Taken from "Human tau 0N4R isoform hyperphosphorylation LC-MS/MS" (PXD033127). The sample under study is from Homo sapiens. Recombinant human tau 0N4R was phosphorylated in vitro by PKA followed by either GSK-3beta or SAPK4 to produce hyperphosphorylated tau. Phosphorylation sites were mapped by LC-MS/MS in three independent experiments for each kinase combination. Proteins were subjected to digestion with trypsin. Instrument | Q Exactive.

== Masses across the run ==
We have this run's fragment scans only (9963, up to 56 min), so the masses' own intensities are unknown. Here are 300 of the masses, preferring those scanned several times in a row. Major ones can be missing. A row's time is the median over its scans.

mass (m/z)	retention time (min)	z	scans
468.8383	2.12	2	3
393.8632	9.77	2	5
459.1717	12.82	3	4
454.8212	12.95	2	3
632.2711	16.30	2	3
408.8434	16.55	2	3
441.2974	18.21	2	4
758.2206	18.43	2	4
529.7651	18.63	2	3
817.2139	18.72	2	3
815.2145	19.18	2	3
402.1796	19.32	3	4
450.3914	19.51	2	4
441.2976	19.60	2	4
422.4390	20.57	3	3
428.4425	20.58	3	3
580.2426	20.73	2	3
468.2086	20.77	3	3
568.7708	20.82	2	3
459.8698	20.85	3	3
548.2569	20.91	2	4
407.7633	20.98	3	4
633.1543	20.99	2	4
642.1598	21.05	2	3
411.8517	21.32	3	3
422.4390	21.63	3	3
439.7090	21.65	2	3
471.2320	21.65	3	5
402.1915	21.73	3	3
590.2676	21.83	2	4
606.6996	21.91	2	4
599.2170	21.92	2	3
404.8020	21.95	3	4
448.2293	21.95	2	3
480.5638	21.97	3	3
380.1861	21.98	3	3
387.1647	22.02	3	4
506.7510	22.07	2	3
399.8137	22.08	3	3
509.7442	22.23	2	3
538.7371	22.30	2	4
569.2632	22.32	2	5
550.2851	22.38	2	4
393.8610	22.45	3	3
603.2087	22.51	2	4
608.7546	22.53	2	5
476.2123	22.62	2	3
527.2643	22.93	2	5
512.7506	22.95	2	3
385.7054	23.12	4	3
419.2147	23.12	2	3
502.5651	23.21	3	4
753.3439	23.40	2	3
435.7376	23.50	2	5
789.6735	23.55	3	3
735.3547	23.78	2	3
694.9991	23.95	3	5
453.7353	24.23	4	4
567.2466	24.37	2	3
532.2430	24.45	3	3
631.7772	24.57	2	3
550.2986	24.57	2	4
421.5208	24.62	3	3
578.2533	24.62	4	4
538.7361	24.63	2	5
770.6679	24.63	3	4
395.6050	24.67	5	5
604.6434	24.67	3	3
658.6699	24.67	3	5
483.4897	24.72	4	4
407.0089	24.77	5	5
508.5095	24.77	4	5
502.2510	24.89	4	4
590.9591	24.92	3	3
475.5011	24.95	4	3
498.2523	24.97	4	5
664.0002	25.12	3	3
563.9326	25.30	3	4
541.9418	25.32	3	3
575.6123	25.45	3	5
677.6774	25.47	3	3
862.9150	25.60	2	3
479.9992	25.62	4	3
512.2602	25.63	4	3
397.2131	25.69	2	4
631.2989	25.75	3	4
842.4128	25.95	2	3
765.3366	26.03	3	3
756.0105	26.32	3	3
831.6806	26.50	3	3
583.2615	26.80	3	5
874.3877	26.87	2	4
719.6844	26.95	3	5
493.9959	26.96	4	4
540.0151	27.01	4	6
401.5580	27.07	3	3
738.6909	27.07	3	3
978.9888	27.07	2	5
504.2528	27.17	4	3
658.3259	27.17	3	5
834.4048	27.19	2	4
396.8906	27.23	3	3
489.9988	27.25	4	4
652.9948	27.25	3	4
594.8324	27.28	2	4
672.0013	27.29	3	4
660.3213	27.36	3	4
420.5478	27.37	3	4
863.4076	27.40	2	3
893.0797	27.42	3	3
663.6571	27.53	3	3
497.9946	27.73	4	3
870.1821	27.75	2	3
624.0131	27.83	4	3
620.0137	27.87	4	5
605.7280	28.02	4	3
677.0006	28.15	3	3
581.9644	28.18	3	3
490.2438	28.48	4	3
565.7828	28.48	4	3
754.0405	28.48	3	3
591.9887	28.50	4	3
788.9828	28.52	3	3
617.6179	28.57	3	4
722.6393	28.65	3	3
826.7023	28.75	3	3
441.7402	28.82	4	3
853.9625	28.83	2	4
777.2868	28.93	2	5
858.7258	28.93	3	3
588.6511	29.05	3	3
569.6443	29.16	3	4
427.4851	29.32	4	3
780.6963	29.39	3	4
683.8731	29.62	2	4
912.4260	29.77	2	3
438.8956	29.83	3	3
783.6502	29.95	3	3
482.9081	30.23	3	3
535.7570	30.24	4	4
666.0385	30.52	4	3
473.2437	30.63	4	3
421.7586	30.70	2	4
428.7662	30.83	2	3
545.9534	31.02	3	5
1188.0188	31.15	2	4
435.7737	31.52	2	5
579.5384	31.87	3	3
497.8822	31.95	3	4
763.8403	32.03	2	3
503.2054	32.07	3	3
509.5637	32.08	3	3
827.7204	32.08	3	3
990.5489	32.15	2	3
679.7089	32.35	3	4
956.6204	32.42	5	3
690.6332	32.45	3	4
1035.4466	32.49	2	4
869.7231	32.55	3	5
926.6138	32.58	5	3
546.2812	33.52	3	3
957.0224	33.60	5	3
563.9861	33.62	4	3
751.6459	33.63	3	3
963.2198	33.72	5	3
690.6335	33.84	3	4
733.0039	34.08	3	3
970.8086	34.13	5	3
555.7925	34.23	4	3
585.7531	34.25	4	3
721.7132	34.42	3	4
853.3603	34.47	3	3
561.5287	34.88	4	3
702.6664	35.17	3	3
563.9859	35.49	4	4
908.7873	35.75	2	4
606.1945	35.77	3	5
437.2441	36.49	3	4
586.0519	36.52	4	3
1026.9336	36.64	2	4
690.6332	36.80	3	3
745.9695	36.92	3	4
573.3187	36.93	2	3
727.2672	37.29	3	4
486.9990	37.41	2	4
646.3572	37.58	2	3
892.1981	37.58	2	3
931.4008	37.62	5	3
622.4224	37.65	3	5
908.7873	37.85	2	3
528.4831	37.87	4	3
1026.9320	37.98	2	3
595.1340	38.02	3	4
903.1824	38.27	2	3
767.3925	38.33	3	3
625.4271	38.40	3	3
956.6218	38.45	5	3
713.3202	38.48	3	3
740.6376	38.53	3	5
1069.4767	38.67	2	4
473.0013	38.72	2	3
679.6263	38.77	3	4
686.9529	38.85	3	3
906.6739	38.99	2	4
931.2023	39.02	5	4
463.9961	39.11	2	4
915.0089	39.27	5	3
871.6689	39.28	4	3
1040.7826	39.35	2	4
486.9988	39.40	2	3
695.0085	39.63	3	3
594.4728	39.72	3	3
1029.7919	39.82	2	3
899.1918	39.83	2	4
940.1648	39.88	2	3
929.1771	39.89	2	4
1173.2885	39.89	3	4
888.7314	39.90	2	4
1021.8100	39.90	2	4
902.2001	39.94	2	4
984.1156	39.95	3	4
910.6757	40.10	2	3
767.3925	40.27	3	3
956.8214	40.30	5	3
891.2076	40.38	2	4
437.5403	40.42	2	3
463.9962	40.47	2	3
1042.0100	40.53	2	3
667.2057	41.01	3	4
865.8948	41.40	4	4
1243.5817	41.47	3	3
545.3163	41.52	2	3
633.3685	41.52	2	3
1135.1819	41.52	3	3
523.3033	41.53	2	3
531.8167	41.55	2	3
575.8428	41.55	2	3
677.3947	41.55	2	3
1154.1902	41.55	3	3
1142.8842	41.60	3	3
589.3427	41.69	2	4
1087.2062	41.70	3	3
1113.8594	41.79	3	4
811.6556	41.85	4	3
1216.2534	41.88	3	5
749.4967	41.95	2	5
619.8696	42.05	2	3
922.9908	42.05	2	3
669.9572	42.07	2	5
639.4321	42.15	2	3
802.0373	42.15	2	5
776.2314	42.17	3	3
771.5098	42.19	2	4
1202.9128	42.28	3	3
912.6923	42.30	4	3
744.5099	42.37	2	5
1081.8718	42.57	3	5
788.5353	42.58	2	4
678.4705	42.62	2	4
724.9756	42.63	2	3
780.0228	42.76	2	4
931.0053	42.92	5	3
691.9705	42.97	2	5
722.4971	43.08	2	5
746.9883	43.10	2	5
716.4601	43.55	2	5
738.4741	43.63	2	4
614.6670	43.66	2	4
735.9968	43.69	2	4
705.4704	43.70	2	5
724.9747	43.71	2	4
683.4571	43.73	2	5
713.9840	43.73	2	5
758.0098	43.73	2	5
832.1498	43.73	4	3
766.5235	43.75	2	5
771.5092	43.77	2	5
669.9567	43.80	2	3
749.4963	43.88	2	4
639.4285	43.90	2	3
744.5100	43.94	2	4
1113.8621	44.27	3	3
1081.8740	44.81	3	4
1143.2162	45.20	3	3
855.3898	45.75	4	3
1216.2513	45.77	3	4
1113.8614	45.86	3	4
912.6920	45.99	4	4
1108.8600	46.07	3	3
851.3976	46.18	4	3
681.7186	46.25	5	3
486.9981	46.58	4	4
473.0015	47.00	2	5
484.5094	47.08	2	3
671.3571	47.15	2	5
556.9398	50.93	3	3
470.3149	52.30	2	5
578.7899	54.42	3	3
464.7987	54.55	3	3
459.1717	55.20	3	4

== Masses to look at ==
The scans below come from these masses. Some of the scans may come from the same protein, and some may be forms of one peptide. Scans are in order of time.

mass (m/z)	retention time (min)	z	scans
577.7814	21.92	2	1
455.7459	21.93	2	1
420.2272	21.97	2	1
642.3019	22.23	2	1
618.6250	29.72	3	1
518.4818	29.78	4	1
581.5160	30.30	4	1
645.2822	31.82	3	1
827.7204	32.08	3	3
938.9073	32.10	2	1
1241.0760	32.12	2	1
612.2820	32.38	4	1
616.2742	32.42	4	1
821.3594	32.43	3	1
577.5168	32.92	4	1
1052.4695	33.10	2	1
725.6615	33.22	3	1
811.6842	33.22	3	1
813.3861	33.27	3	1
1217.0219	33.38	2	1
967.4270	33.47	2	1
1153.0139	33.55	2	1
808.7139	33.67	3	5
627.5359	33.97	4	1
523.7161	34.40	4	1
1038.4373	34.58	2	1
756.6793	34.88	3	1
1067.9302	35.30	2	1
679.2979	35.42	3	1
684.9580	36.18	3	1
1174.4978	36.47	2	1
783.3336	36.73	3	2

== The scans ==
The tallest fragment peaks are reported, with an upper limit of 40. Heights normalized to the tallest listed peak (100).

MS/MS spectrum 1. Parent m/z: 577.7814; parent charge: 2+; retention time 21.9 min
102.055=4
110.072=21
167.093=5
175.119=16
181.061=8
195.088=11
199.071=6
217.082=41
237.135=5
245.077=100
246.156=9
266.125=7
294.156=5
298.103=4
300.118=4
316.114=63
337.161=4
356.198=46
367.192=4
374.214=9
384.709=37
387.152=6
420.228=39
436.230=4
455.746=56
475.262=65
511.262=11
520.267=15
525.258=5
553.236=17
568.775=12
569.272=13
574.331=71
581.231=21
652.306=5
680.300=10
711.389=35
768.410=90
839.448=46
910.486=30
Marked peaks: 102.055 imm(E), 110.072 imm(H), 167.093 int GH-CO, 175.119 y1, 195.088 int GH, 217.082 a2, 237.135 int HV, 245.077 b2, 246.156 y2, 266.125 int AGH, 294.156 int GHV, 298.103 b3-H2O, 316.114 b3, 337.161 int AAGH, 356.198 y6(2+), 374.214 y3, 384.709 y7(2+), 387.152 b4, 420.228 y8(2+), 455.746 y9(2+), 475.262 y4, 511.262 y10-H2O(2+), 520.267 y10(2+), 553.236 a6, 568.775 parent-H2O(2+), 569.272 parent-NH3(2+), 574.331 y5, 581.231 b6, 652.306 a7, 680.300 b7, 711.389 y6, 768.410 y7, 839.448 y8, 910.486 y9
ID: DEAAGHVTQAR (very high, 99%)
From: a variant or close relative of Microtubule-associated protein tau (MAPT, P10636)

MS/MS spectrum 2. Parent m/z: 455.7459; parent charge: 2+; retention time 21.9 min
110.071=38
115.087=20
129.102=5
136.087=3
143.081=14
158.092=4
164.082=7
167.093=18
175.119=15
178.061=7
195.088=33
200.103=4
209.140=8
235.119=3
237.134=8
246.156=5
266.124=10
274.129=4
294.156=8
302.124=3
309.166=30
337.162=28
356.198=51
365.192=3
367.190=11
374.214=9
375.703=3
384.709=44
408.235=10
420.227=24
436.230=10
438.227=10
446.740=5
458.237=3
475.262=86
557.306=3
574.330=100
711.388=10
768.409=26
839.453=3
Compared with scan 1, the neutral mass is about 244.07 Da lighter. Recurring here: scan 1's y4, y5, y6, y6(2+), y7, y7(2+), y8 and y8(2+). Moved by the same mass: that scan's b4 to 143.081 (b2 here), b6 to 337.162 (b4 here), b7 to 436.230 (b5 here).
Marked peaks: 110.071 imm(H), 115.087 a2, 143.081 b2, 158.092 y1-NH3, 167.093 int GH-CO, 175.119 y1, 195.088 int GH, 200.103 b3, 209.140 int HV-CO, 237.134 int HV, 246.156 y2, 266.124 int AGH, 294.156 int GHV, 309.166 a4, 337.162 b4, 356.198 y6(2+), 365.192 int AGHV, 374.214 y3, 375.703 y7-H2O(2+), 384.709 y7(2+), 408.235 a5, 420.227 y8(2+), 436.230 b5, 446.740 parent-H2O(2+), 458.237 y4-NH3, 475.262 y4, 557.306 y5-NH3, 574.330 y5, 711.388 y6, 768.409 y7, 839.453 y8
ID: AAGHVTQAR (very high, 99%)
From: a variant or close relative of Microtubule-associated protein tau (MAPT, P10636)

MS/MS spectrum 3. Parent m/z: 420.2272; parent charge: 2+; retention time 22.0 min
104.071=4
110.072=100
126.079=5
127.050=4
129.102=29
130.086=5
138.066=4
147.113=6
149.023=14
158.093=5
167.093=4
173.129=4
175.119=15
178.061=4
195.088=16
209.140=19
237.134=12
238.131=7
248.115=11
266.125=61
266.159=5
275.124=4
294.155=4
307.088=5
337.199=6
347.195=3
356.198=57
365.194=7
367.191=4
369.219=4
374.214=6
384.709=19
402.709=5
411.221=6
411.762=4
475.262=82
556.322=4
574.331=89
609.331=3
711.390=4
Compared with scan 2, the neutral mass is about 71.04 Da lighter. Shared peaks include that scan's y1, y3, y4, y5, y6, y6(2+) and y7(2+). Shifted by that mass: scan 2's b4 to 266.125 (b3 here), b5 to 365.194 (b4 here).
Marked peaks: 110.072 imm(H), 158.093 y1-NH3, 167.093 int GH-CO, 175.119 y1, 195.088 int GH, 209.140 int HV-CO, 237.134 int HV, 248.115 b3-H2O, 266.125 b3, 294.155 int GHV, 337.199 a4, 347.195 y6-H2O(2+), 356.198 y6(2+), 365.194 b4, 374.214 y3, 384.709 y7(2+), 411.221 parent-H2O(2+), 475.262 y4, 556.322 y5-H2O, 574.331 y5, 711.390 y6
ID: AGHVTQAR (very high, 99%)
From: a variant or close relative of Microtubule-associated protein tau (MAPT, P10636)

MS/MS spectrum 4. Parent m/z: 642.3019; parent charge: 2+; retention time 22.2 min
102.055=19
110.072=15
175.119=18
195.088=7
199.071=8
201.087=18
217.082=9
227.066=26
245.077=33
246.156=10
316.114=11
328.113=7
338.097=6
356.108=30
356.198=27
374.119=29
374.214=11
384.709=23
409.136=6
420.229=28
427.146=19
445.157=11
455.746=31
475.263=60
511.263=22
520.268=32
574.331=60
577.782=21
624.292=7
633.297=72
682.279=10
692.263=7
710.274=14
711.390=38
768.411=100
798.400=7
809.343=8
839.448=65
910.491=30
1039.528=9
Compared with scan 1, this peptide measures about 129.04 Da heavier. Recurring here: that scan's y6(2+), y7, y7(2+), y8, y8(2+), y9, y9(2+) and y10(2+). Shifted by that mass: that scan's b2 to 374.119 (b3 here), b3 to 445.157 (b4 here), b6 to 710.274 (b7 here), b7 to 809.343 (b8 here).
Marked peaks: 102.055 a1, 110.072 imm(H), 175.119 y1, 195.088 int GH, 201.087 int EA, 217.082 a2, 227.066 b2-H2O, 245.077 b2, 246.156 y2, 316.114 int DEA, 356.108 b3-H2O, 356.198 y6(2+), 374.119 b3, 374.214 y3, 384.709 y7(2+), 420.229 y8(2+), 427.146 b4-H2O, 445.157 b4, 455.746 y9(2+), 475.263 y4, 511.263 y10-H2O(2+), 520.268 y10(2+), 574.331 y5, 577.782 y11(2+), 633.297 parent-H2O(2+), 682.279 a7, 692.263 b7-H2O, 710.274 b7, 711.390 y6, 768.411 y7, 809.343 b8, 839.448 y8, 910.491 y9, 1039.528 y10
ID: EDEAAGHVTQAR (very high, 99%)
From: a variant or close relative of Microtubule-associated protein tau (MAPT, P10636)

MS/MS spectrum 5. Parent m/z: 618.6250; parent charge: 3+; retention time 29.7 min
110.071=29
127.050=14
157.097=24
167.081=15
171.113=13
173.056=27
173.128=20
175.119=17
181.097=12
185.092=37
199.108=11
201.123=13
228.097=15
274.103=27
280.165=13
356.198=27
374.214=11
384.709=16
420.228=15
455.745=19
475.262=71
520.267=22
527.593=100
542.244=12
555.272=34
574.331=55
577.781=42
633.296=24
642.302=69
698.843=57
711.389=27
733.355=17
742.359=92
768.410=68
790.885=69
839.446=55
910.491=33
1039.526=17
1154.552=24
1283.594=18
Against scan 4, the neutral mass is about 570.26 Da heavier. Recurring here: that scan's y7(2+), y8, y8(2+), y9, y9(2+), y10, y10(2+) and y11(2+).
Marked peaks: 110.071 imm(H), 157.097 int PS-CO, 167.081 int PS-H2O, 171.113 int TP-CO, 173.056 b2, 173.128 int SL-CO, 175.119 y1, 181.097 int TP-H2O, 185.092 int PS, 199.108 int TP, 201.123 int SL, 274.103 b3, 356.198 y6(2+), 374.214 y3, 384.709 y7(2+), 420.228 y8(2+), 455.745 y9(2+), 475.262 y4, 520.267 y10(2+), 527.593 y15(3+), 542.244 int PSLED, 574.331 y5, 577.781 y11(2+), 633.296 y12-H2O(2+), 642.302 y12(2+), 698.843 y13(2+), 711.389 y6, 733.355 y14-H2O(2+), 742.359 y14(2+), 768.410 y7, 790.885 y15(2+), 839.446 y8, 910.491 y9, 1039.526 y10, 1154.552 y11, 1283.594 y12
ID: GDTPSLEDEAAGHVTQAR (very high, 99%)
From: a variant or close relative of Microtubule-associated protein tau (MAPT, P10636)

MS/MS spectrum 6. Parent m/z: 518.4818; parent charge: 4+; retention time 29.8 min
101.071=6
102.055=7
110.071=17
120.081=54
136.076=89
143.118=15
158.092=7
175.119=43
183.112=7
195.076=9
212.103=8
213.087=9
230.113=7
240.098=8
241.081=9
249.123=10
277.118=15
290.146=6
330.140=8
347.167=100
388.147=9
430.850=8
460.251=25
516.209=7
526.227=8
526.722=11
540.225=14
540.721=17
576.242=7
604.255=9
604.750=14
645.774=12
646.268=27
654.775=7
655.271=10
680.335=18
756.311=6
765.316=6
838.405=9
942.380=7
Marked peaks: 101.071 a1, 102.055 imm(E), 110.071 imm(H), 120.081 imm(F), 136.076 imm(Y), 158.092 y1-NH3, 175.119 y1, 230.113 a2, 240.098 b2-H2O, 241.081 b2-NH3, 249.123 int EF-CO, 277.118 int EF, 290.146 y2, 330.140 y3-NH3, 347.167 y3, 388.147 b3-NH3, 460.251 y4, 516.209 b4-H2O, 680.335 y6, 838.405 y8
ID: QEFEVM[Oxidation]EDHAGTYGLGDR with an M+1 precursor (high, 90%)
From: Microtubule-associated protein tau (MAPT, P10636)

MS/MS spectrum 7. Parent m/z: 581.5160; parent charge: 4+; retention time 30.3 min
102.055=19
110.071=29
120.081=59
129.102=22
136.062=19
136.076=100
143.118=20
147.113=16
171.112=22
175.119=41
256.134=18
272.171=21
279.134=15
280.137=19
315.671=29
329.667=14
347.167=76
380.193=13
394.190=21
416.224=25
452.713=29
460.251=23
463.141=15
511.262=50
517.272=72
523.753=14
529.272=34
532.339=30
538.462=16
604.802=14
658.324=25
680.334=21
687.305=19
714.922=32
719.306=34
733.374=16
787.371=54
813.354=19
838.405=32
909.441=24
Marked peaks: 102.055 imm(E), 110.071 imm(H), 120.081 imm(F), 136.076 imm(Y), 143.118 int GL-CO, 171.112 int GL, 175.119 y1, 256.134 b4(2+), 329.667 b5(2+), 347.167 y3, 394.190 b6(2+), 460.251 y4, 511.262 b4, 517.272 y5, 523.753 y10(2+), 658.324 b5, 680.334 y6, 687.305 y13-CH4SO(2+), 719.306 y13(2+), 787.371 b6, 813.354 b14-H2O(2+), 838.405 y8, 909.441 y9
ID: PRQEFEVM[Oxidation]EDHAGTYGLGDR (very high, 99%)
From: Microtubule-associated protein tau (MAPT, P10636)

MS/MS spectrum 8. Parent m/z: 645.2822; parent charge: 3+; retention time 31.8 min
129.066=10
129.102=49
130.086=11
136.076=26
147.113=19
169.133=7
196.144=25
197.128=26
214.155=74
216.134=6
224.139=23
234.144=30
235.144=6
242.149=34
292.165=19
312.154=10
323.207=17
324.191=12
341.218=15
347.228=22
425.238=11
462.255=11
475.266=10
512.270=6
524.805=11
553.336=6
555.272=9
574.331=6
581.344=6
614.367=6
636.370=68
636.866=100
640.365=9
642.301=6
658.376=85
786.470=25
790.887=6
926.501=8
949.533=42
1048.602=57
Relative to scan 5, this peptide measures about 79.97 Da heavier. Recurring here: that scan's y4, y5, y12(2+) and y15(2+).
Marked peaks: 475.266 y4, 574.331 y5, 642.301 y12(2+), 790.887 y15(2+)
ID: GDT[Phospho]PSLEDEAAGHVTQAR (low, 55%); else another sequence or form (low, 45%)
From: a variant or close relative of Microtubule-associated protein tau (MAPT, P10636), if the peptide is right

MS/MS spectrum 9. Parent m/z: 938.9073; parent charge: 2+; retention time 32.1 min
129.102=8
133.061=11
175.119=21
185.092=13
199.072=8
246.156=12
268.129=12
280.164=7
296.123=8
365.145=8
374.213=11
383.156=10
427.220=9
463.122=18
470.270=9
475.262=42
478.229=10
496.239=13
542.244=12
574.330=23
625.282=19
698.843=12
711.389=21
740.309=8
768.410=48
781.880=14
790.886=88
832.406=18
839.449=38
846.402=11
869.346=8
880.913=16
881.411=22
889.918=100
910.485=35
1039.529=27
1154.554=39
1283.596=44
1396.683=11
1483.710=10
Compared with scan 5, the neutral mass is about 22.95 Da heavier. The peaks in common include that scan's y7, y8, y9, y10, y11, y12, y13(2+) and y15(2+).
Marked peaks: 175.119 y1, 185.092 int PS, 199.072 b2-H3PO4, 246.156 y2, 296.123 b3-H3PO4, 374.213 y3, 383.156 b4-H3PO4, 427.220 int PSLE, 463.122 b4-H2O, 475.262 y4, 496.239 b5-H3PO4, 542.244 int PSLED, 574.330 y5, 625.282 b6-H3PO4, 698.843 y13(2+), 711.389 y6, 740.309 b7-H3PO4, 768.410 y7, 781.880 y15-H2O(2+), 790.886 y15(2+), 832.406 y16-H3PO4(2+), 839.449 y8, 869.346 b8-H3PO4, 889.918 parent-H3PO4(2+), 910.485 y9, 1039.529 y10, 1154.554 y11, 1283.596 y12, 1396.683 y13, 1483.710 y14
ID: DT[Phospho]PSLEDEAAGHVTQAR (very high, 98%)
From: a variant or close relative of Microtubule-associated protein tau (MAPT, P10636)

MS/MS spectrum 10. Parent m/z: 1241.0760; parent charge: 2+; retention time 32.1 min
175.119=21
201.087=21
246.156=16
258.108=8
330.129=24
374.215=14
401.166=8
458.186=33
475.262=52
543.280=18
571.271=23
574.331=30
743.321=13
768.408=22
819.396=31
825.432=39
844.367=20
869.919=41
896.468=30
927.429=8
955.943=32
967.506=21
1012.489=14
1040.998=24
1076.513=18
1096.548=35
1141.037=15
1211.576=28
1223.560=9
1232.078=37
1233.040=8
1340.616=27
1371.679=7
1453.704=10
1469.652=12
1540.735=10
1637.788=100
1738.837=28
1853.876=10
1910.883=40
Compared with scan 5, this peptide measures about 627.28 Da heavier. Shared peaks include that scan's y1, y3, y4 and y5. Shifted by that mass, divided by the ion's charge: scan 5's y12 to 1910.883 (y18 here), y12(2+) to 955.943 (y18(2+) here), y13(2+) to 1012.489 (y19(2+) here).
Marked peaks: 175.119 y1, 201.087 b2, 246.156 y2, 258.108 int EAG, 330.129 b3, 374.215 y3, 401.166 b4, 458.186 b5, 475.262 y4, 543.280 a6, 571.271 b6, 574.331 y5, 743.321 b8, 768.408 y6, 819.396 y15(2+), 825.432 y7, 844.367 b9, 869.919 y16(2+), 896.468 y8, 927.429 y17(2+), 955.943 y18(2+), 967.506 y9, 1012.489 y19(2+), 1040.998 y20(2+), 1076.513 y21(2+), 1096.548 y10, 1141.037 y22(2+), 1211.576 y11, 1232.078 parent-H2O(2+), 1340.616 y12, 1453.704 y13, 1540.735 y14, 1637.788 y15, 1738.837 y16, 1853.876 y17, 1910.883 y18
ID: AEEAGIGDTPSLEDEAAGH[Carbamidomethyl]VTQAR (high, 90%)
From: a variant or close relative of Microtubule-associated protein tau (MAPT, P10636)

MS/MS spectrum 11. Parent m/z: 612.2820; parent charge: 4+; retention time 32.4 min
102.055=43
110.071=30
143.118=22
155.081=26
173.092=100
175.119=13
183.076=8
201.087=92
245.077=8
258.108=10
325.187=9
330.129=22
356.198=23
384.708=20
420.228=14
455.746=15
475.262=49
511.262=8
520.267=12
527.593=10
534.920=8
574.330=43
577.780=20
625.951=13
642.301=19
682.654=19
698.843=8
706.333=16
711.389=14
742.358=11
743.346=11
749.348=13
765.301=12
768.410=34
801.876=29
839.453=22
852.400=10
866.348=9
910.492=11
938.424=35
Relative to scan 10, the neutral mass is about 35.04 Da lighter. Shared peaks include that scan's b2, b3, y1, y4 and y5. Moved by the same mass, divided by the ion's charge: scan 10's y18(2+) to 938.424.
Marked peaks: 102.055 imm(E), 110.071 imm(H), 173.092 a2, 175.119 y1, 183.076 b2-H2O, 201.087 b2, 245.077 int ED, 258.108 int EAG, 330.129 b3, 356.198 y6(2+), 384.708 y7(2+), 420.228 y8(2+), 455.746 y9(2+), 475.262 y4, 511.262 y10-H2O(2+), 520.267 y10(2+), 527.593 y15(3+), 574.330 y5, 577.780 y11(2+), 625.951 y18(3+), 642.301 y12(2+), 682.654 y20(3+), 698.843 y13(2+), 706.333 y21(3+), 711.389 y6, 742.358 y14(2+), 749.348 y22(3+), 765.301 b8, 768.410 y7, 839.453 y8, 866.348 b9, 910.492 y9, 938.424 y18(2+)
ID: AEEAGIGDTPSLEDEAAGHVTQAR + a sodium ion in place of a proton (+21.982 Da) (site open) (high, 90%)
From: a variant or close relative of Microtubule-associated protein tau (MAPT, P10636)

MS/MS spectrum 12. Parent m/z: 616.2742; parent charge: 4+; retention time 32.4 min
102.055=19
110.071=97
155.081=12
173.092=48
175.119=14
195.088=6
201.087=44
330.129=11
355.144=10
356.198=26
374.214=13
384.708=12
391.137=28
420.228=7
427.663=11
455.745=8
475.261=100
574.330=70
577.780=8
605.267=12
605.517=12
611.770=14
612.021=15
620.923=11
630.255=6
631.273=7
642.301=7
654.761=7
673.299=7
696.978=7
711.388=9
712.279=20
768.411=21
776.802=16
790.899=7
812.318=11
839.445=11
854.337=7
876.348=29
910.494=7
Relative to scan 10, the neutral mass is about 19.07 Da lighter. The peaks in common include that scan's b2, b3, y1, y3, y4 and y5.
Marked peaks: 102.055 imm(E), 110.071 imm(H), 173.092 a2, 175.119 y1, 195.088 int GH, 201.087 b2, 330.129 b3, 356.198 y6(2+), 374.214 y3, 384.708 y7(2+), 420.228 y8(2+), 455.745 y9(2+), 475.261 y4, 574.330 y5, 577.780 y11(2+), 611.770 parent-H2O(4+), 612.021 parent-NH3(4+), 631.273 y18(3+), 642.301 y12(2+), 711.388 y6, 768.411 y7, 839.445 y8
ID: AEEAGIGDTPSLEDEAAGHVTQAR, carrying a calcium ion in place of two protons (+37.947 Da) at an undetermined site (high, 90%)
From: a variant or close relative of Microtubule-associated protein tau (MAPT, P10636)

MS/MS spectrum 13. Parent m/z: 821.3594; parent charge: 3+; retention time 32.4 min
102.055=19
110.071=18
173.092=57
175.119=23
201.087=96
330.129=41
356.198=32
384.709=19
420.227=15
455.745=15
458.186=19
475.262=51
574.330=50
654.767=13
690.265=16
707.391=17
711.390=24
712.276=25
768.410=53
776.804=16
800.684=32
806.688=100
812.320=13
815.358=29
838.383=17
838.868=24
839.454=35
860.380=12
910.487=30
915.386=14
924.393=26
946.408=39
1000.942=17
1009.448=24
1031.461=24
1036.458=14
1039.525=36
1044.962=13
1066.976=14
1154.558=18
The same neutral mass as scan 12, at another charge and at about the same time. Shared peaks include scan 12's y5, y6, y6(2+), y7, y7(2+), y8, y8(2+) and y9(2+).
Marked peaks: 102.055 imm(E), 110.071 imm(H), 173.092 a2, 175.119 y1, 201.087 b2, 330.129 b3, 356.198 y6(2+), 384.709 y7(2+), 420.227 y8(2+), 455.745 y9(2+), 458.186 b5, 475.262 y4, 574.330 y5, 711.390 y6, 768.410 y7, 815.358 parent-H2O(3+), 839.454 y8, 910.487 y9, 946.408 y18(2+), 1031.461 y20(2+), 1039.525 y10, 1066.976 y21(2+), 1154.558 y11
ID: AEEAGIGDTPSLEDEAAGHVTQAR with a calcium ion in place of two protons (+37.947 Da) (unlocalised) (high, 90%)
From: a variant or close relative of Microtubule-associated protein tau (MAPT, P10636)

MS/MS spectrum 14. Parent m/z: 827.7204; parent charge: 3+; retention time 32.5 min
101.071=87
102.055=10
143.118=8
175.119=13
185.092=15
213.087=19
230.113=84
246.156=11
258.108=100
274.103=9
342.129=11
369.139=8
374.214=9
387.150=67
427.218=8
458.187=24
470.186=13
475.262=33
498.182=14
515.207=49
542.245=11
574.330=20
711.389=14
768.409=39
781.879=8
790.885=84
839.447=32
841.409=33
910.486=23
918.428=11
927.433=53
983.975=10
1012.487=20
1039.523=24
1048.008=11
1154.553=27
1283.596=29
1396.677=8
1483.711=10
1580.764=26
The same neutral mass as scan 10, at another charge and at about the same time. A modification may sit on another residue here, which would move the fragments between the two sites. Recurring here: that scan's y1, y2, y3, y4 and y5.
Marked peaks: 101.071 a1, 102.055 imm(E), 175.119 y1, 185.092 int PS, 230.113 a2, 246.156 y2, 258.108 b2, 274.103 int GDT, 369.139 b3-H2O, 374.214 y3, 387.150 b3, 427.218 int PSLE, 458.187 b4, 475.262 y4, 515.207 b5, 542.245 int PSLED, 574.330 y5, 711.389 y6, 768.409 y7, 781.879 y15-H2O(2+), 790.885 y15(2+), 839.447 y8, 841.409 y16(2+), 910.486 y9, 918.428 y18-H2O(2+), 927.433 y18(2+), 983.975 y19(2+), 1012.487 y20(2+), 1039.523 y10, 1048.008 y21(2+), 1154.553 y11, 1283.596 y12, 1396.677 y13, 1483.711 y14, 1580.764 y15
ID: [Carbamidomethyl]-AEEAGIGDTPSLEDEAAGHVTQAR (moderate, 70%); else another sequence or form (very low, 30%)
From: a variant or close relative of Microtubule-associated protein tau (MAPT, P10636), if the peptide is right

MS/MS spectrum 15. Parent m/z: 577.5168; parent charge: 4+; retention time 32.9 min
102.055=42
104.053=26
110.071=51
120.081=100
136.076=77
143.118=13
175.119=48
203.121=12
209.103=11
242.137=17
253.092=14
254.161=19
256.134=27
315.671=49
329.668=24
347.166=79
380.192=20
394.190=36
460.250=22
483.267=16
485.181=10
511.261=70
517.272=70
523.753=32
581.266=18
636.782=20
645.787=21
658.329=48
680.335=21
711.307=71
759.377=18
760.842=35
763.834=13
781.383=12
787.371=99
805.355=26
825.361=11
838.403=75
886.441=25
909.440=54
Against scan 7, this peptide measures about 16.00 Da lighter. Shared peaks include scan 7's y1, y3, y4, y5, y6, y8, y9 and y10(2+). Moved by the same mass, divided by the ion's charge: scan 7's y13(2+) to 711.307.
Marked peaks: 102.055 imm(E), 104.053 imm(M), 110.071 imm(H), 120.081 imm(F), 136.076 imm(Y), 175.119 y1, 209.103 int HA, 253.092 int DH, 254.161 b2, 256.134 b4(2+), 329.668 b5(2+), 347.166 y3, 394.190 b6(2+), 460.250 y4, 483.267 a4, 511.261 b4, 517.272 y5, 523.753 y10(2+), 581.266 y11(2+), 636.782 y12-H2O(2+), 645.787 y12(2+), 658.329 b5, 680.335 y6, 711.307 y13(2+), 759.377 a6, 760.842 y14(2+), 763.834 b13(2+), 781.383 y7, 787.371 b6, 805.355 b14-H2O(2+), 825.361 y15(2+), 838.403 y8, 886.441 b7, 909.440 y9
ID: PRQEFEVMEDHAGTYGLGDR (very high, 99%)
From: Microtubule-associated protein tau (MAPT, P10636)

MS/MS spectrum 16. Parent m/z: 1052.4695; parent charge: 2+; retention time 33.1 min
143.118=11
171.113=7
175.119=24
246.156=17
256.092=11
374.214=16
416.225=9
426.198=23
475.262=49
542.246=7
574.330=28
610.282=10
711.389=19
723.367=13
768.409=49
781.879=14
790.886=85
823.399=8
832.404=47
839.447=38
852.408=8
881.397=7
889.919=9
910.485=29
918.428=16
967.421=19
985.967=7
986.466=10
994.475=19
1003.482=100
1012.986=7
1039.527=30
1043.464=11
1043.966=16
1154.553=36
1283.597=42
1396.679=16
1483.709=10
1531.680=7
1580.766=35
Against scan 9, this peptide measures about 227.12 Da heavier. The peaks in common include scan 9's y8, y9, y10, y11, y12, y13, y14 and y15(2+).
Marked peaks: 143.118 a2, 171.113 b2, 175.119 y1, 246.156 y2, 374.214 y3, 426.198 b5-H3PO4, 475.262 y4, 542.246 int PSLED, 574.330 y5, 610.282 b7-H3PO4, 711.389 y6, 723.367 b8-H3PO4, 768.409 y7, 781.879 y15-H2O(2+), 790.886 y15(2+), 832.404 y16-H3PO4(2+), 839.447 y8, 852.408 b9-H3PO4, 881.397 y16(2+), 889.919 y17-H3PO4(2+), 910.485 y9, 918.428 y18-H3PO4(2+), 967.421 y18(2+), 1003.482 parent-H3PO4(2+), 1039.527 y10, 1043.464 parent-H2O(2+), 1043.966 parent-H2O(2+) 13C, 1154.553 y11, 1283.597 y12, 1396.679 y13, 1483.709 y14, 1580.766 y15
ID: GIGDT[Phospho]PSLEDEAAGHVTQAR (very high, 99%)
From: a variant or close relative of Microtubule-associated protein tau (MAPT, P10636)

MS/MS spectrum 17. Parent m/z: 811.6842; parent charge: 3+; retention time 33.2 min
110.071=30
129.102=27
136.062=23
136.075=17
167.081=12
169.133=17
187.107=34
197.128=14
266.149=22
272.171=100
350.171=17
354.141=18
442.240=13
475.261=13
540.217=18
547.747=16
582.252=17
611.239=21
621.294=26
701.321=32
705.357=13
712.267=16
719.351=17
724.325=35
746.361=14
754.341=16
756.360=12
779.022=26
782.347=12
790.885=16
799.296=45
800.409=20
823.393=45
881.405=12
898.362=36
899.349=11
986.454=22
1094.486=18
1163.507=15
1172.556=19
Marked peaks: 110.071 imm(H), 475.261 y4, 779.022 parent-H3PO4(3+), 790.885 y15(2+), 881.405 y16(2+)
ID: EEAGIGDT[Phospho]PSLEDEAAGHVTQAR (low, 50%); else another sequence or form (low, 50%)
From: a variant or close relative of Microtubule-associated protein tau (MAPT, P10636), if the peptide is right

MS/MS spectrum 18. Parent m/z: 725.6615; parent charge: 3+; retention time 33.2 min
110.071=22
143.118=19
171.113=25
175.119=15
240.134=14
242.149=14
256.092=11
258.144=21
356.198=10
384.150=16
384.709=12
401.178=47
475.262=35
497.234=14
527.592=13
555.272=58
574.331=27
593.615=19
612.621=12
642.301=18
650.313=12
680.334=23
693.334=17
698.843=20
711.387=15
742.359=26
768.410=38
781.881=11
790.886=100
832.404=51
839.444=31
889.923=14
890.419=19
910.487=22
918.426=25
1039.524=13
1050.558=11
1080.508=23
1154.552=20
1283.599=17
Relative to scan 16, the neutral mass is about 71.04 Da heavier. The peaks in common include that scan's y6, y7, y8, y9, y10, y11, y12 and y15(2+). Moved by the same mass: scan 16's b2 to 242.149 (b3 here).
Marked peaks: 110.071 imm(H), 143.118 int GI-CO, 171.113 int GI, 175.119 y1, 242.149 b3, 356.198 y6(2+), 384.709 y7(2+), 475.262 y4, 497.234 b6-H3PO4, 574.331 y5, 642.301 y12(2+), 698.843 y13(2+), 711.387 y6, 742.359 y14(2+), 768.410 y7, 781.881 y15-H2O(2+), 790.886 y15(2+), 832.404 y16-H3PO4(2+), 839.444 y8, 889.923 y17-H3PO4(2+), 890.419 y17-H3PO4(2+) 13C, 910.487 y9, 918.426 y18-H3PO4(2+), 1039.524 y10, 1154.552 y11, 1283.599 y12
ID: AGIGDT[Phospho]PSLEDEAAGHVTQAR (very high, 99%)
From: a variant or close relative of Microtubule-associated protein tau (MAPT, P10636)

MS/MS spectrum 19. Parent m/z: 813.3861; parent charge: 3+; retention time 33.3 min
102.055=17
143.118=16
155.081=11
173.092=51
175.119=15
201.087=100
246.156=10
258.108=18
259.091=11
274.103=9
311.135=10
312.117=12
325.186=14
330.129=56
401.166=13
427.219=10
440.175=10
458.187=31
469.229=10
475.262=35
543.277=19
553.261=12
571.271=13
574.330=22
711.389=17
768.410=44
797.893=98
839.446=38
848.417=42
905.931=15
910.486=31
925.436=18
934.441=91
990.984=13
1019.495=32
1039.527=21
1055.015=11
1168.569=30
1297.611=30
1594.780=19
Marked peaks: -
ID: unknown

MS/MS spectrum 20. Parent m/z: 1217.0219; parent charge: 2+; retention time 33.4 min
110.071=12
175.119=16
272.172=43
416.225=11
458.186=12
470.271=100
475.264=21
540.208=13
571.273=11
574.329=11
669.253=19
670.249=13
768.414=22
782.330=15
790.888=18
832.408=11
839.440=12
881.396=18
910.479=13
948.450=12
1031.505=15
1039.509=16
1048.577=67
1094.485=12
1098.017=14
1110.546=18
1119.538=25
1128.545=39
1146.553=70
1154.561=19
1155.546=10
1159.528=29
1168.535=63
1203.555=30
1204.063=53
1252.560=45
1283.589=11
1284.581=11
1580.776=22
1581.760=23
Relative to scan 18, this peptide measures about 258.07 Da heavier. The peaks in common include that scan's y5, y7, y8, y9, y10, y11, y12 and y15(2+).
Marked peaks: 110.071 imm(H), 175.119 y1, 475.264 y4, 574.329 y5, 768.414 y7, 790.888 y15(2+), 832.408 y16-H3PO4(2+), 839.440 y8, 881.396 y16(2+), 910.479 y9, 1039.509 y10, 1154.561 y11, 1283.589 y12, 1284.581 y12 13C, 1580.776 y15
ID: EEAGIGDT[Phospho]PSLEDEAAGHVTQAR (high, 90%)
From: a variant or close relative of Microtubule-associated protein tau (MAPT, P10636)

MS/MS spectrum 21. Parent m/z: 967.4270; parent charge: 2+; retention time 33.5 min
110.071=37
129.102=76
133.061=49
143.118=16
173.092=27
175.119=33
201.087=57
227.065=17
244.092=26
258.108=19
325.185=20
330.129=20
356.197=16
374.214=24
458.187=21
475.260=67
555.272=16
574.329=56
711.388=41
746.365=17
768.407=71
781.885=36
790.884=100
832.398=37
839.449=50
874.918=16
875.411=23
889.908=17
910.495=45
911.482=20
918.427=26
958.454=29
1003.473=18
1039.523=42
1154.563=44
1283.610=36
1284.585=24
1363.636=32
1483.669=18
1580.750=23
Compared with scan 9, the neutral mass is about 57.04 Da heavier. Shared peaks include that scan's y6, y7, y8, y9, y10, y11, y12 and y15(2+).
Marked peaks: 110.071 imm(H), 173.092 int EA-CO, 175.119 y1, 201.087 int EA, 374.214 y3, 475.260 y4, 574.329 y5, 711.388 y6, 768.407 y7, 781.885 y15-H2O(2+), 790.884 y15(2+), 832.398 y16-H3PO4(2+), 839.449 y8, 889.908 y17-H3PO4(2+), 910.495 y9, 918.427 parent-H3PO4(2+), 1039.523 y10, 1154.563 y11, 1283.610 y12, 1580.750 y15
ID: GDT[Phospho]PSLEDEAAGHVTQAR (high, 90%)
From: a variant or close relative of Microtubule-associated protein tau (MAPT, P10636)

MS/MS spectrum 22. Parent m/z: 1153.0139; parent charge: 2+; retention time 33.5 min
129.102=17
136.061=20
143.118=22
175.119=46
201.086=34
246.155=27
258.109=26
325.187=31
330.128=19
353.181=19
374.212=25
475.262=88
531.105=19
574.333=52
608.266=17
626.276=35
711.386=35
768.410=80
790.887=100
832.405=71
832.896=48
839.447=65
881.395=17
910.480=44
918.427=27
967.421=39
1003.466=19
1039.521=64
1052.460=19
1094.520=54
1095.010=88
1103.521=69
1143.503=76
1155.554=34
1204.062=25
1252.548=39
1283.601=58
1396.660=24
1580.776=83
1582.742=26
Marked peaks: 175.119 y1, 201.086 b2, 246.155 y2, 258.109 b3, 353.181 b4-H2O, 374.212 y3, 475.262 y4, 574.333 y5, 626.276 b7-H3PO4, 711.386 y6, 768.410 y7, 790.887 y15(2+), 832.405 y16-H3PO4(2+), 839.447 y8, 881.395 y16(2+), 910.480 y9, 918.427 y18-H3PO4(2+), 967.421 y18(2+), 1003.466 y20-H3PO4(2+), 1039.521 y10, 1052.460 y20(2+), 1103.521 parent-H3PO4(2+), 1143.503 parent-H2O(2+), 1283.601 y12, 1396.660 y13, 1580.776 y15
ID: EAGIGDT[Phospho]PSLEDEAAGHVTQAR with an M+1 precursor (very high, 99%)
From: a variant or close relative of Microtubule-associated protein tau (MAPT, P10636)

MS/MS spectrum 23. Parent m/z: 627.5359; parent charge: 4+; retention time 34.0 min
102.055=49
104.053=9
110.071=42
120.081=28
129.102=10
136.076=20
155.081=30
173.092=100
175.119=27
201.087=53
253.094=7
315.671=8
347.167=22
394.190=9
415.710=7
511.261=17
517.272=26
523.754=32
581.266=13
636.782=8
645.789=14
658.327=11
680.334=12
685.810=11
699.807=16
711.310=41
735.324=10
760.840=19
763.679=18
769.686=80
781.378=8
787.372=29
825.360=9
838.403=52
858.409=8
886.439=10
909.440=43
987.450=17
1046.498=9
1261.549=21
Against scan 15, the neutral mass is about 200.08 Da heavier. Recurring here: scan 15's y8, y9, y10(2+), y11(2+), y12(2+), y13(2+), y14(2+) and y15(2+). Shifted by that mass: scan 15's b5 to 858.409 (b7 here), b6 to 987.450 (b8 here).
Marked peaks: 102.055 imm(E), 104.053 imm(M), 110.071 imm(H), 120.081 imm(F), 136.076 imm(Y), 173.092 a2, 175.119 y1, 201.087 b2, 253.094 int DH, 347.167 y3, 511.261 int EPRQ, 517.272 y5, 523.754 y10(2+), 581.266 y11(2+), 636.782 y12-H2O(2+), 645.789 y12(2+), 658.327 int PRQEF, 680.334 y6, 711.310 y13(2+), 760.840 y14(2+), 769.686 y20(3+), 781.378 y7, 787.372 int PRQEFE, 825.360 y15(2+), 838.403 y8, 858.409 b7, 909.440 y9, 987.450 b8, 1046.498 y10
ID: AEPRQEFEVMEDHAGTYGLGDR (very high, 99%)
From: Microtubule-associated protein tau (MAPT, P10636)

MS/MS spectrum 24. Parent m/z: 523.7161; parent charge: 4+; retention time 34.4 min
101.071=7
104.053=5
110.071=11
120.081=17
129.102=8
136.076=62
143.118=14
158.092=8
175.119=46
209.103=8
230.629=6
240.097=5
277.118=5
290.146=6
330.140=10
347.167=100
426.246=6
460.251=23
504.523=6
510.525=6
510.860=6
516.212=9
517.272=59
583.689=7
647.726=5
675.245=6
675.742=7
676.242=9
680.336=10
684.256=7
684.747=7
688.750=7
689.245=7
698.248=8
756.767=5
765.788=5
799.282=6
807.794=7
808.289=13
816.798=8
Marked peaks: 101.071 a1, 104.053 imm(M), 110.071 imm(H), 120.081 imm(F), 136.076 imm(Y), 158.092 y1-NH3, 175.119 y1, 209.103 int HA, 230.629 y4(2+), 240.097 b2-H2O, 277.118 int EF, 290.146 y2, 330.140 y3-NH3, 347.167 y3, 460.251 y4, 517.272 y5, 583.689 b9-NH3(2+), 647.726 b11-NH3(2+), 680.336 y6, 698.248 b12-NH3(2+), 807.794 b14-H2O(2+), 808.289 b14-NH3(2+), 816.798 b14(2+)
ID: QEFEVMEDHAGTYGLGDR and a calcium ion in place of two protons (+37.947 Da), position not fixed by the fragments (low, 40%); else another sequence or form (low, 60%)
From: Microtubule-associated protein tau (MAPT, P10636), if the peptide is right

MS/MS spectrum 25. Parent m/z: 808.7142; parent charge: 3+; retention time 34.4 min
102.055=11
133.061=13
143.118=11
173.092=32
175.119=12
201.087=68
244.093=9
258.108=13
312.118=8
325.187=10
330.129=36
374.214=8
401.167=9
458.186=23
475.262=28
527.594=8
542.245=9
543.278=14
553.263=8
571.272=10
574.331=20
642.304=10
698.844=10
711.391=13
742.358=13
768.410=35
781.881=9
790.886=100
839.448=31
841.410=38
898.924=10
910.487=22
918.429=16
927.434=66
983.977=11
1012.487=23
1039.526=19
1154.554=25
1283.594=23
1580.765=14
Against scan 10, this peptide measures about 57.02 Da lighter. Recurring here: scan 10's b3, b4, b5, b6, y1, y3, y4 and y5. Shifted by that mass: that scan's y6 to 711.391, y7 to 768.410, y8 to 839.448, y9 to 910.487, y10 to 1039.526.
Marked peaks: 102.055 imm(E), 173.092 a2, 175.119 y1, 201.087 b2, 258.108 int EAG, 312.118 b3-H2O, 330.129 b3, 374.214 y3, 401.167 b4, 458.186 b5, 475.262 y4, 542.245 int PSLED, 543.278 a6, 553.263 b6-H2O, 571.272 b6, 574.331 y5, 642.304 y12(2+), 698.844 y13(2+), 711.391 y6, 742.358 y14(2+), 768.410 y7, 781.881 y15-H2O(2+), 790.886 y15(2+), 839.448 y8, 841.410 y16(2+), 898.924 y17(2+), 910.487 y9, 918.429 y18-H2O(2+), 927.434 y18(2+), 983.977 y19(2+), 1012.487 y20(2+), 1039.526 y10, 1154.554 y11, 1283.594 y12, 1580.765 y15
ID: AEEAGIGDTPSLEDEAAGHVTQAR (very high, 99%)
From: a variant or close relative of Microtubule-associated protein tau (MAPT, P10636)

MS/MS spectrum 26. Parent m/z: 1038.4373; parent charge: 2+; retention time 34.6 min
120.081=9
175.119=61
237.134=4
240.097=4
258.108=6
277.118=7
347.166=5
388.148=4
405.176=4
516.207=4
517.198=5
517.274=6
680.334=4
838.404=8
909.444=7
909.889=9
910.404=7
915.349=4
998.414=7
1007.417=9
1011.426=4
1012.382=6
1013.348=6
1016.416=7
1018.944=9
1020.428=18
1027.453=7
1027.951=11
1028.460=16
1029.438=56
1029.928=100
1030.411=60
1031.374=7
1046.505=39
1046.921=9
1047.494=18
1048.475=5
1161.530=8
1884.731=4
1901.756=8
Against scan 15, this peptide measures about 231.18 Da lighter. Shared peaks include scan 15's y1, y3, y5, y6, y8 and y9.
Marked peaks: 120.081 imm(F), 175.119 y1, 240.097 b2-H2O, 258.108 b2, 277.118 int EF, 347.166 y3, 388.148 b3-NH3, 405.176 b3, 517.274 y5, 680.334 y6, 838.404 y8, 909.444 y9, 909.889 y16(2+), 915.349 b7, 1013.348 b8-NH3, 1029.438 parent-H2O(2+), 1029.928 parent-NH3(2+), 1046.505 y10, 1161.530 y11, 1884.731 b17-NH3, 1901.756 b17
ID: QEFEVMEDHAGTYGLGDR + a sodium ion in place of a proton (+21.982 Da) (site open) (high, 90%)
From: Microtubule-associated protein tau (MAPT, P10636)

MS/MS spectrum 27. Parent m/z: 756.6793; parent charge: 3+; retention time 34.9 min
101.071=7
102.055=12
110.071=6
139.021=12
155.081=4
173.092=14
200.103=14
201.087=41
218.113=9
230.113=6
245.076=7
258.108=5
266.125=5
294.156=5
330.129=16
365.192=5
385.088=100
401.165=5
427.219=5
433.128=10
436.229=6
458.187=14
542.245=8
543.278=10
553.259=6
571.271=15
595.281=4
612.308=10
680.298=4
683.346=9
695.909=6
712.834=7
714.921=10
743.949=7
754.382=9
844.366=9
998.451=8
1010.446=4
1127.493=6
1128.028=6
Against scan 25, this peptide measures about 156.10 Da lighter. Recurring here: that scan's b2, b3, b4, b5 and b6. Moved by the same mass: that scan's y3 to 218.113 (y2 here), y7 to 612.308 (y6 here), y8 to 683.346 (y7 here), y9 to 754.382 (y8 here), y11 to 998.451 (y10 here).
Marked peaks: 101.071 imm(Q), 102.055 imm(E), 110.071 imm(H), 173.092 a2, 200.103 y2-H2O, 201.087 b2, 218.113 y2, 230.113 int TQ, 245.076 int ED, 258.108 int EAG, 266.125 int AGH, 294.156 int GHV, 330.129 b3, 365.192 int AGHV, 401.165 b4, 427.219 int PSLE, 458.187 b5, 542.245 int PSLED, 543.278 a6, 553.259 b6-H2O, 571.271 b6, 595.281 y6-NH3, 612.308 y6, 683.346 y7, 712.834 y14(2+), 754.382 y8, 844.366 b9, 998.451 y10, 1010.446 b11-H2O, 1127.493 y11
ID: AEEAGIGDTPSLEDEAAGHVTQA (very high, 99%)
From: a variant or close relative of Microtubule-associated protein tau (MAPT, P10636)

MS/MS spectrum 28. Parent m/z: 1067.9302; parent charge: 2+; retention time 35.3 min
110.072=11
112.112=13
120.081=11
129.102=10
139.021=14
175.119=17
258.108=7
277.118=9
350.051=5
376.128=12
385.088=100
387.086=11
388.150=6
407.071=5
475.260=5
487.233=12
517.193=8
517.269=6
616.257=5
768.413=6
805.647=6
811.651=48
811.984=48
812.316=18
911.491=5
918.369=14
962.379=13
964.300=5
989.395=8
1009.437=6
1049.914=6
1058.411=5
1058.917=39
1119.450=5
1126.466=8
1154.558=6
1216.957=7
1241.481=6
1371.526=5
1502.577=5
Marked peaks: 110.072 imm(H), 120.081 imm(F), 175.119 y1, 258.108 b2, 388.150 b3-NH3, 517.193 b4-NH3, 517.269 y5, 616.257 b5-NH3, 918.369 y8, 989.395 y9, 1058.411 parent-H2O(2+), 1058.917 parent-NH3(2+), 1126.466 y10, 1241.481 y11
ID: QEFEVMEDHAGTY[Phospho]GLGDR with an M+1 precursor (high, 85%); else another sequence or form (very low, 15%)
From: Microtubule-associated protein tau (MAPT, P10636)

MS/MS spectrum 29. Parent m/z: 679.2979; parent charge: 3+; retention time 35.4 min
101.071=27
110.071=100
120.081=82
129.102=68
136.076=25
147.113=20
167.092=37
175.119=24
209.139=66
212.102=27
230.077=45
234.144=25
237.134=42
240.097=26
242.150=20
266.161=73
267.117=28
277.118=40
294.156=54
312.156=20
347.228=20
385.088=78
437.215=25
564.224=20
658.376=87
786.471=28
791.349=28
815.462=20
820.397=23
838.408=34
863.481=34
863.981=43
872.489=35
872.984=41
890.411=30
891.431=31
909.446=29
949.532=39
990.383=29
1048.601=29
Marked peaks: 101.071 a1, 110.071 imm(H), 120.081 imm(F), 136.076 imm(Y), 175.119 y1, 240.097 b2-H2O, 564.224 b9(2+), 820.397 y8-H2O, 838.408 y8, 891.431 y9-H2O, 909.446 y9, 990.383 b8
ID: QEFEVME[Dehydrated]DHAGTYGLGDR (very low, 10%); else QEFE[Dehydrated]VMEDHAGTYGLGDR (very low, 10%); else QEFEVMED[Dehydrated]HAGTYGLGDR (very low, 10%); else QE[Dehydrated]FEVMEDHAGTYGLGDR (very low, 5%); else another sequence or form (moderate, 65%)
The peaks do not settle the modification site.
From: Microtubule-associated protein tau (MAPT, P10636), if the peptide is right

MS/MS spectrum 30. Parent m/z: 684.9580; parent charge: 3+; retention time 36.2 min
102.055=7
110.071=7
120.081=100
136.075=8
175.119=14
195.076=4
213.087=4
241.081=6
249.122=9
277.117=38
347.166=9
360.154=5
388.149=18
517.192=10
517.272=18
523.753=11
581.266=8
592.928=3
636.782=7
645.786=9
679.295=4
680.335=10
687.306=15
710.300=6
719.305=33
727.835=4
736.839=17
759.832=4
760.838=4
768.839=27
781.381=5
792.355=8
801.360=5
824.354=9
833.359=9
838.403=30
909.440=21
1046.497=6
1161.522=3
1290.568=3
Against scan 7, this peptide measures about 270.18 Da lighter. The peaks in common include scan 7's y1, y3, y5, y6, y8, y9, y10(2+) and y13(2+). Shifted by that mass: scan 7's b4 to 241.081 (b2 here), b5 to 388.149 (b3 here), b6 to 517.192 (b4 here).
Marked peaks: 102.055 imm(E), 110.071 imm(H), 120.081 imm(F), 136.075 imm(Y), 175.119 y1, 213.087 a2, 241.081 b2, 249.122 int EF-CO, 277.117 int EF, 347.166 y3, 360.154 a3, 388.149 b3, 517.192 b4, 517.272 y5, 523.753 y10(2+), 581.266 y11(2+), 636.782 y12-H2O(2+), 645.786 y12(2+), 680.335 y6, 687.306 y13-CH4SO(2+), 710.300 y13-H2O(2+), 719.305 y13(2+), 736.839 y14-CH4SO(2+), 759.832 y14-H2O(2+), 768.839 y14(2+), 781.381 y7, 801.360 y15-CH4SO(2+), 824.354 y15-H2O(2+), 833.359 y15(2+), 838.403 y8, 909.440 y9, 1046.497 y10, 1161.522 y11, 1290.568 y12
ID: [Gln->pyro-Glu]-QEFEVM[Oxidation]EDHAGTYGLGDR (very high, 99%)
From: Microtubule-associated protein tau (MAPT, P10636)

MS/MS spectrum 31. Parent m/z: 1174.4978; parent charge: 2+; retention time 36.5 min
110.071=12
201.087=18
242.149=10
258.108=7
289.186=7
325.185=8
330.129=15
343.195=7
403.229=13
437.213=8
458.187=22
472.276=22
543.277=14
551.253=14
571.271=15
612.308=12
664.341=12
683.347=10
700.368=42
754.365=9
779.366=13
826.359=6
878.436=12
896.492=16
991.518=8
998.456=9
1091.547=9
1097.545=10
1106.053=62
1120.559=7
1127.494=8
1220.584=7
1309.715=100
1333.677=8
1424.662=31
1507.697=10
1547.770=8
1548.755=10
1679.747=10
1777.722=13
Compared with scan 27, this peptide measures about 79.96 Da heavier. Shared peaks include scan 27's b2, b3, b5, b6, y6, y7, y10 and y11.
Marked peaks: 110.071 imm(H), 201.087 b2, 242.149 int AGI, 258.108 int EAG, 330.129 b3, 458.187 b5, 543.277 a6, 571.271 b6, 612.308 y6, 683.347 y7, 826.359 b9-H3PO4, 998.456 y10, 1127.494 y11, 1424.662 y14, 1507.697 y15-H3PO4, 1679.747 y17-H3PO4, 1777.722 y17
ID: AEEAGIGDT[Phospho]PSLEDEAAGHVTQA (high, 90%)
From: a variant or close relative of Microtubule-associated protein tau (MAPT, P10636)

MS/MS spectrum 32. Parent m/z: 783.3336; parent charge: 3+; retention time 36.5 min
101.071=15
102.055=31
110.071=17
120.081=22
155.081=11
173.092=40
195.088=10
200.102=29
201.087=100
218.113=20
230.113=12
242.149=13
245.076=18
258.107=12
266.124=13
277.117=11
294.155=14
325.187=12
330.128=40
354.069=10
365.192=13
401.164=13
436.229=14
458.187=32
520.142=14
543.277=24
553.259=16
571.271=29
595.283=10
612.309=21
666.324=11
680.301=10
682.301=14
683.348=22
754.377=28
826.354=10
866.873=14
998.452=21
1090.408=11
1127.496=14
The same neutral mass as scan 31, in a different charge state and at about the same time. The peaks in common include that scan's b2, b3, b5, b6, y6, y7, y10 and y11.
Marked peaks: 101.071 imm(Q), 102.055 imm(E), 110.071 imm(H), 173.092 a2, 195.088 int GH, 200.102 y2-H2O, 201.087 b2, 218.113 y2, 230.113 int TQ, 242.149 int AGI, 245.076 int ED, 258.107 int EAG, 266.124 int AGH, 294.155 int GHV, 330.128 b3, 354.069 int GDT[Phospho], 365.192 int AGHV, 401.164 b4, 458.187 b5, 543.277 a6, 553.259 b6-H2O, 571.271 b6, 595.283 y6-NH3, 612.309 y6, 666.324 y7-NH3, 683.348 y7, 754.377 y8, 826.354 b9-H3PO4, 998.452 y10, 1090.408 b11-H2O, 1127.496 y11
ID: AEEAGIGDT[Phospho]PSLEDEAAGHVTQA (high, 95%)
From: a variant or close relative of Microtubule-associated protein tau (MAPT, P10636)

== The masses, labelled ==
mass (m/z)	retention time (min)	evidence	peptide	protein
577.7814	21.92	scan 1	DEAAGHVTQAR	a variant or close relative of MAPT
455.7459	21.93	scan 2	AAGHVTQAR	a variant or close relative of MAPT
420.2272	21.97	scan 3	AGHVTQAR	a variant or close relative of MAPT
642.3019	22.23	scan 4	EDEAAGHVTQAR	a variant or close relative of MAPT
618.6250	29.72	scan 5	GDTPSLEDEAAGHVTQAR	a variant or close relative of MAPT
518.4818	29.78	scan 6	QEFEVM[Oxidation]EDHAGTYGLGDR with an M+1 precursor	MAPT
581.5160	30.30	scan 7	PRQEFEVM[Oxidation]EDHAGTYGLGDR	MAPT
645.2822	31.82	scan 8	GDT[Phospho]PSLEDEAAGHVTQAR (uncertain)	a variant or close relative of MAPT, if the peptide is right
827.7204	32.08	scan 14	[Carbamidomethyl]-AEEAGIGDTPSLEDEAAGHVTQAR (uncertain)	a variant or close relative of MAPT, if the peptide is right
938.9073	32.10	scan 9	DT[Phospho]PSLEDEAAGHVTQAR	a variant or close relative of MAPT
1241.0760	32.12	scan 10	AEEAGIGDTPSLEDEAAGH[Carbamidomethyl]VTQAR	a variant or close relative of MAPT
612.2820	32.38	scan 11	AEEAGIGDTPSLEDEAAGHVTQAR with a sodium ion in place of a proton (+21.982 Da); the site is not settled	a variant or close relative of MAPT
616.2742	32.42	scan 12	AEEAGIGDTPSLEDEAAGHVTQAR and a calcium ion in place of two protons (+37.947 Da), position not fixed by the fragments	a variant or close relative of MAPT
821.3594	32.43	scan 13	AEEAGIGDTPSLEDEAAGHVTQAR + a calcium ion in place of two protons (+37.947 Da) (site open)	a variant or close relative of MAPT
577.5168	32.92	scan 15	PRQEFEVMEDHAGTYGLGDR	MAPT
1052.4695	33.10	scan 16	GIGDT[Phospho]PSLEDEAAGHVTQAR	a variant or close relative of MAPT
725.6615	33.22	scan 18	AGIGDT[Phospho]PSLEDEAAGHVTQAR	a variant or close relative of MAPT
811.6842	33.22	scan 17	EEAGIGDT[Phospho]PSLEDEAAGHVTQAR (only a guess)	a variant or close relative of MAPT, if the peptide is right
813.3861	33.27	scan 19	no label	-
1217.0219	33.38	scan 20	EEAGIGDT[Phospho]PSLEDEAAGHVTQAR	a variant or close relative of MAPT
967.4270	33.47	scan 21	GDT[Phospho]PSLEDEAAGHVTQAR	a variant or close relative of MAPT
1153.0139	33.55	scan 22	EAGIGDT[Phospho]PSLEDEAAGHVTQAR with an M+1 precursor	a variant or close relative of MAPT
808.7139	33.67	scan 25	AEEAGIGDTPSLEDEAAGHVTQAR	a variant or close relative of MAPT
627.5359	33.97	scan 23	AEPRQEFEVMEDHAGTYGLGDR	MAPT
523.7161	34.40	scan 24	QEFEVMEDHAGTYGLGDR + a calcium ion in place of two protons (+37.947 Da) (site open) (only a guess)	MAPT, if the peptide is right
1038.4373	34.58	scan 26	QEFEVMEDHAGTYGLGDR with a sodium ion in place of a proton (+21.982 Da); the site is not settled	MAPT
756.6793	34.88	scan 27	AEEAGIGDTPSLEDEAAGHVTQA	a variant or close relative of MAPT
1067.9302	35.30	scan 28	QEFEVMEDHAGTY[Phospho]GLGDR with an M+1 precursor	MAPT
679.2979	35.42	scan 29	QEFEVME[Dehydrated]DHAGTYGLGDR (only a guess)	MAPT, if the peptide is right
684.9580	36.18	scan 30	[Gln->pyro-Glu]-QEFEVM[Oxidation]EDHAGTYGLGDR	MAPT
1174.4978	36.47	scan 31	AEEAGIGDT[Phospho]PSLEDEAAGHVTQA	a variant or close relative of MAPT
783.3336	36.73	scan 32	AEEAGIGDT[Phospho]PSLEDEAAGHVTQA	a variant or close relative of MAPT

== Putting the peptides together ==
- Scans 1, 2, 3, 4, 5, 6, 7, 9, 10, 11, 12, 13, 15, 16, 18, 20, 21, 22, 23, 25, 26, 27, 28, 30, 31 and 32: 15 peptides of Microtubule-associated protein tau (MAPT, P10636) or of its close relatives. Scans 8, 14, 17, 24 and 29 may belong here too.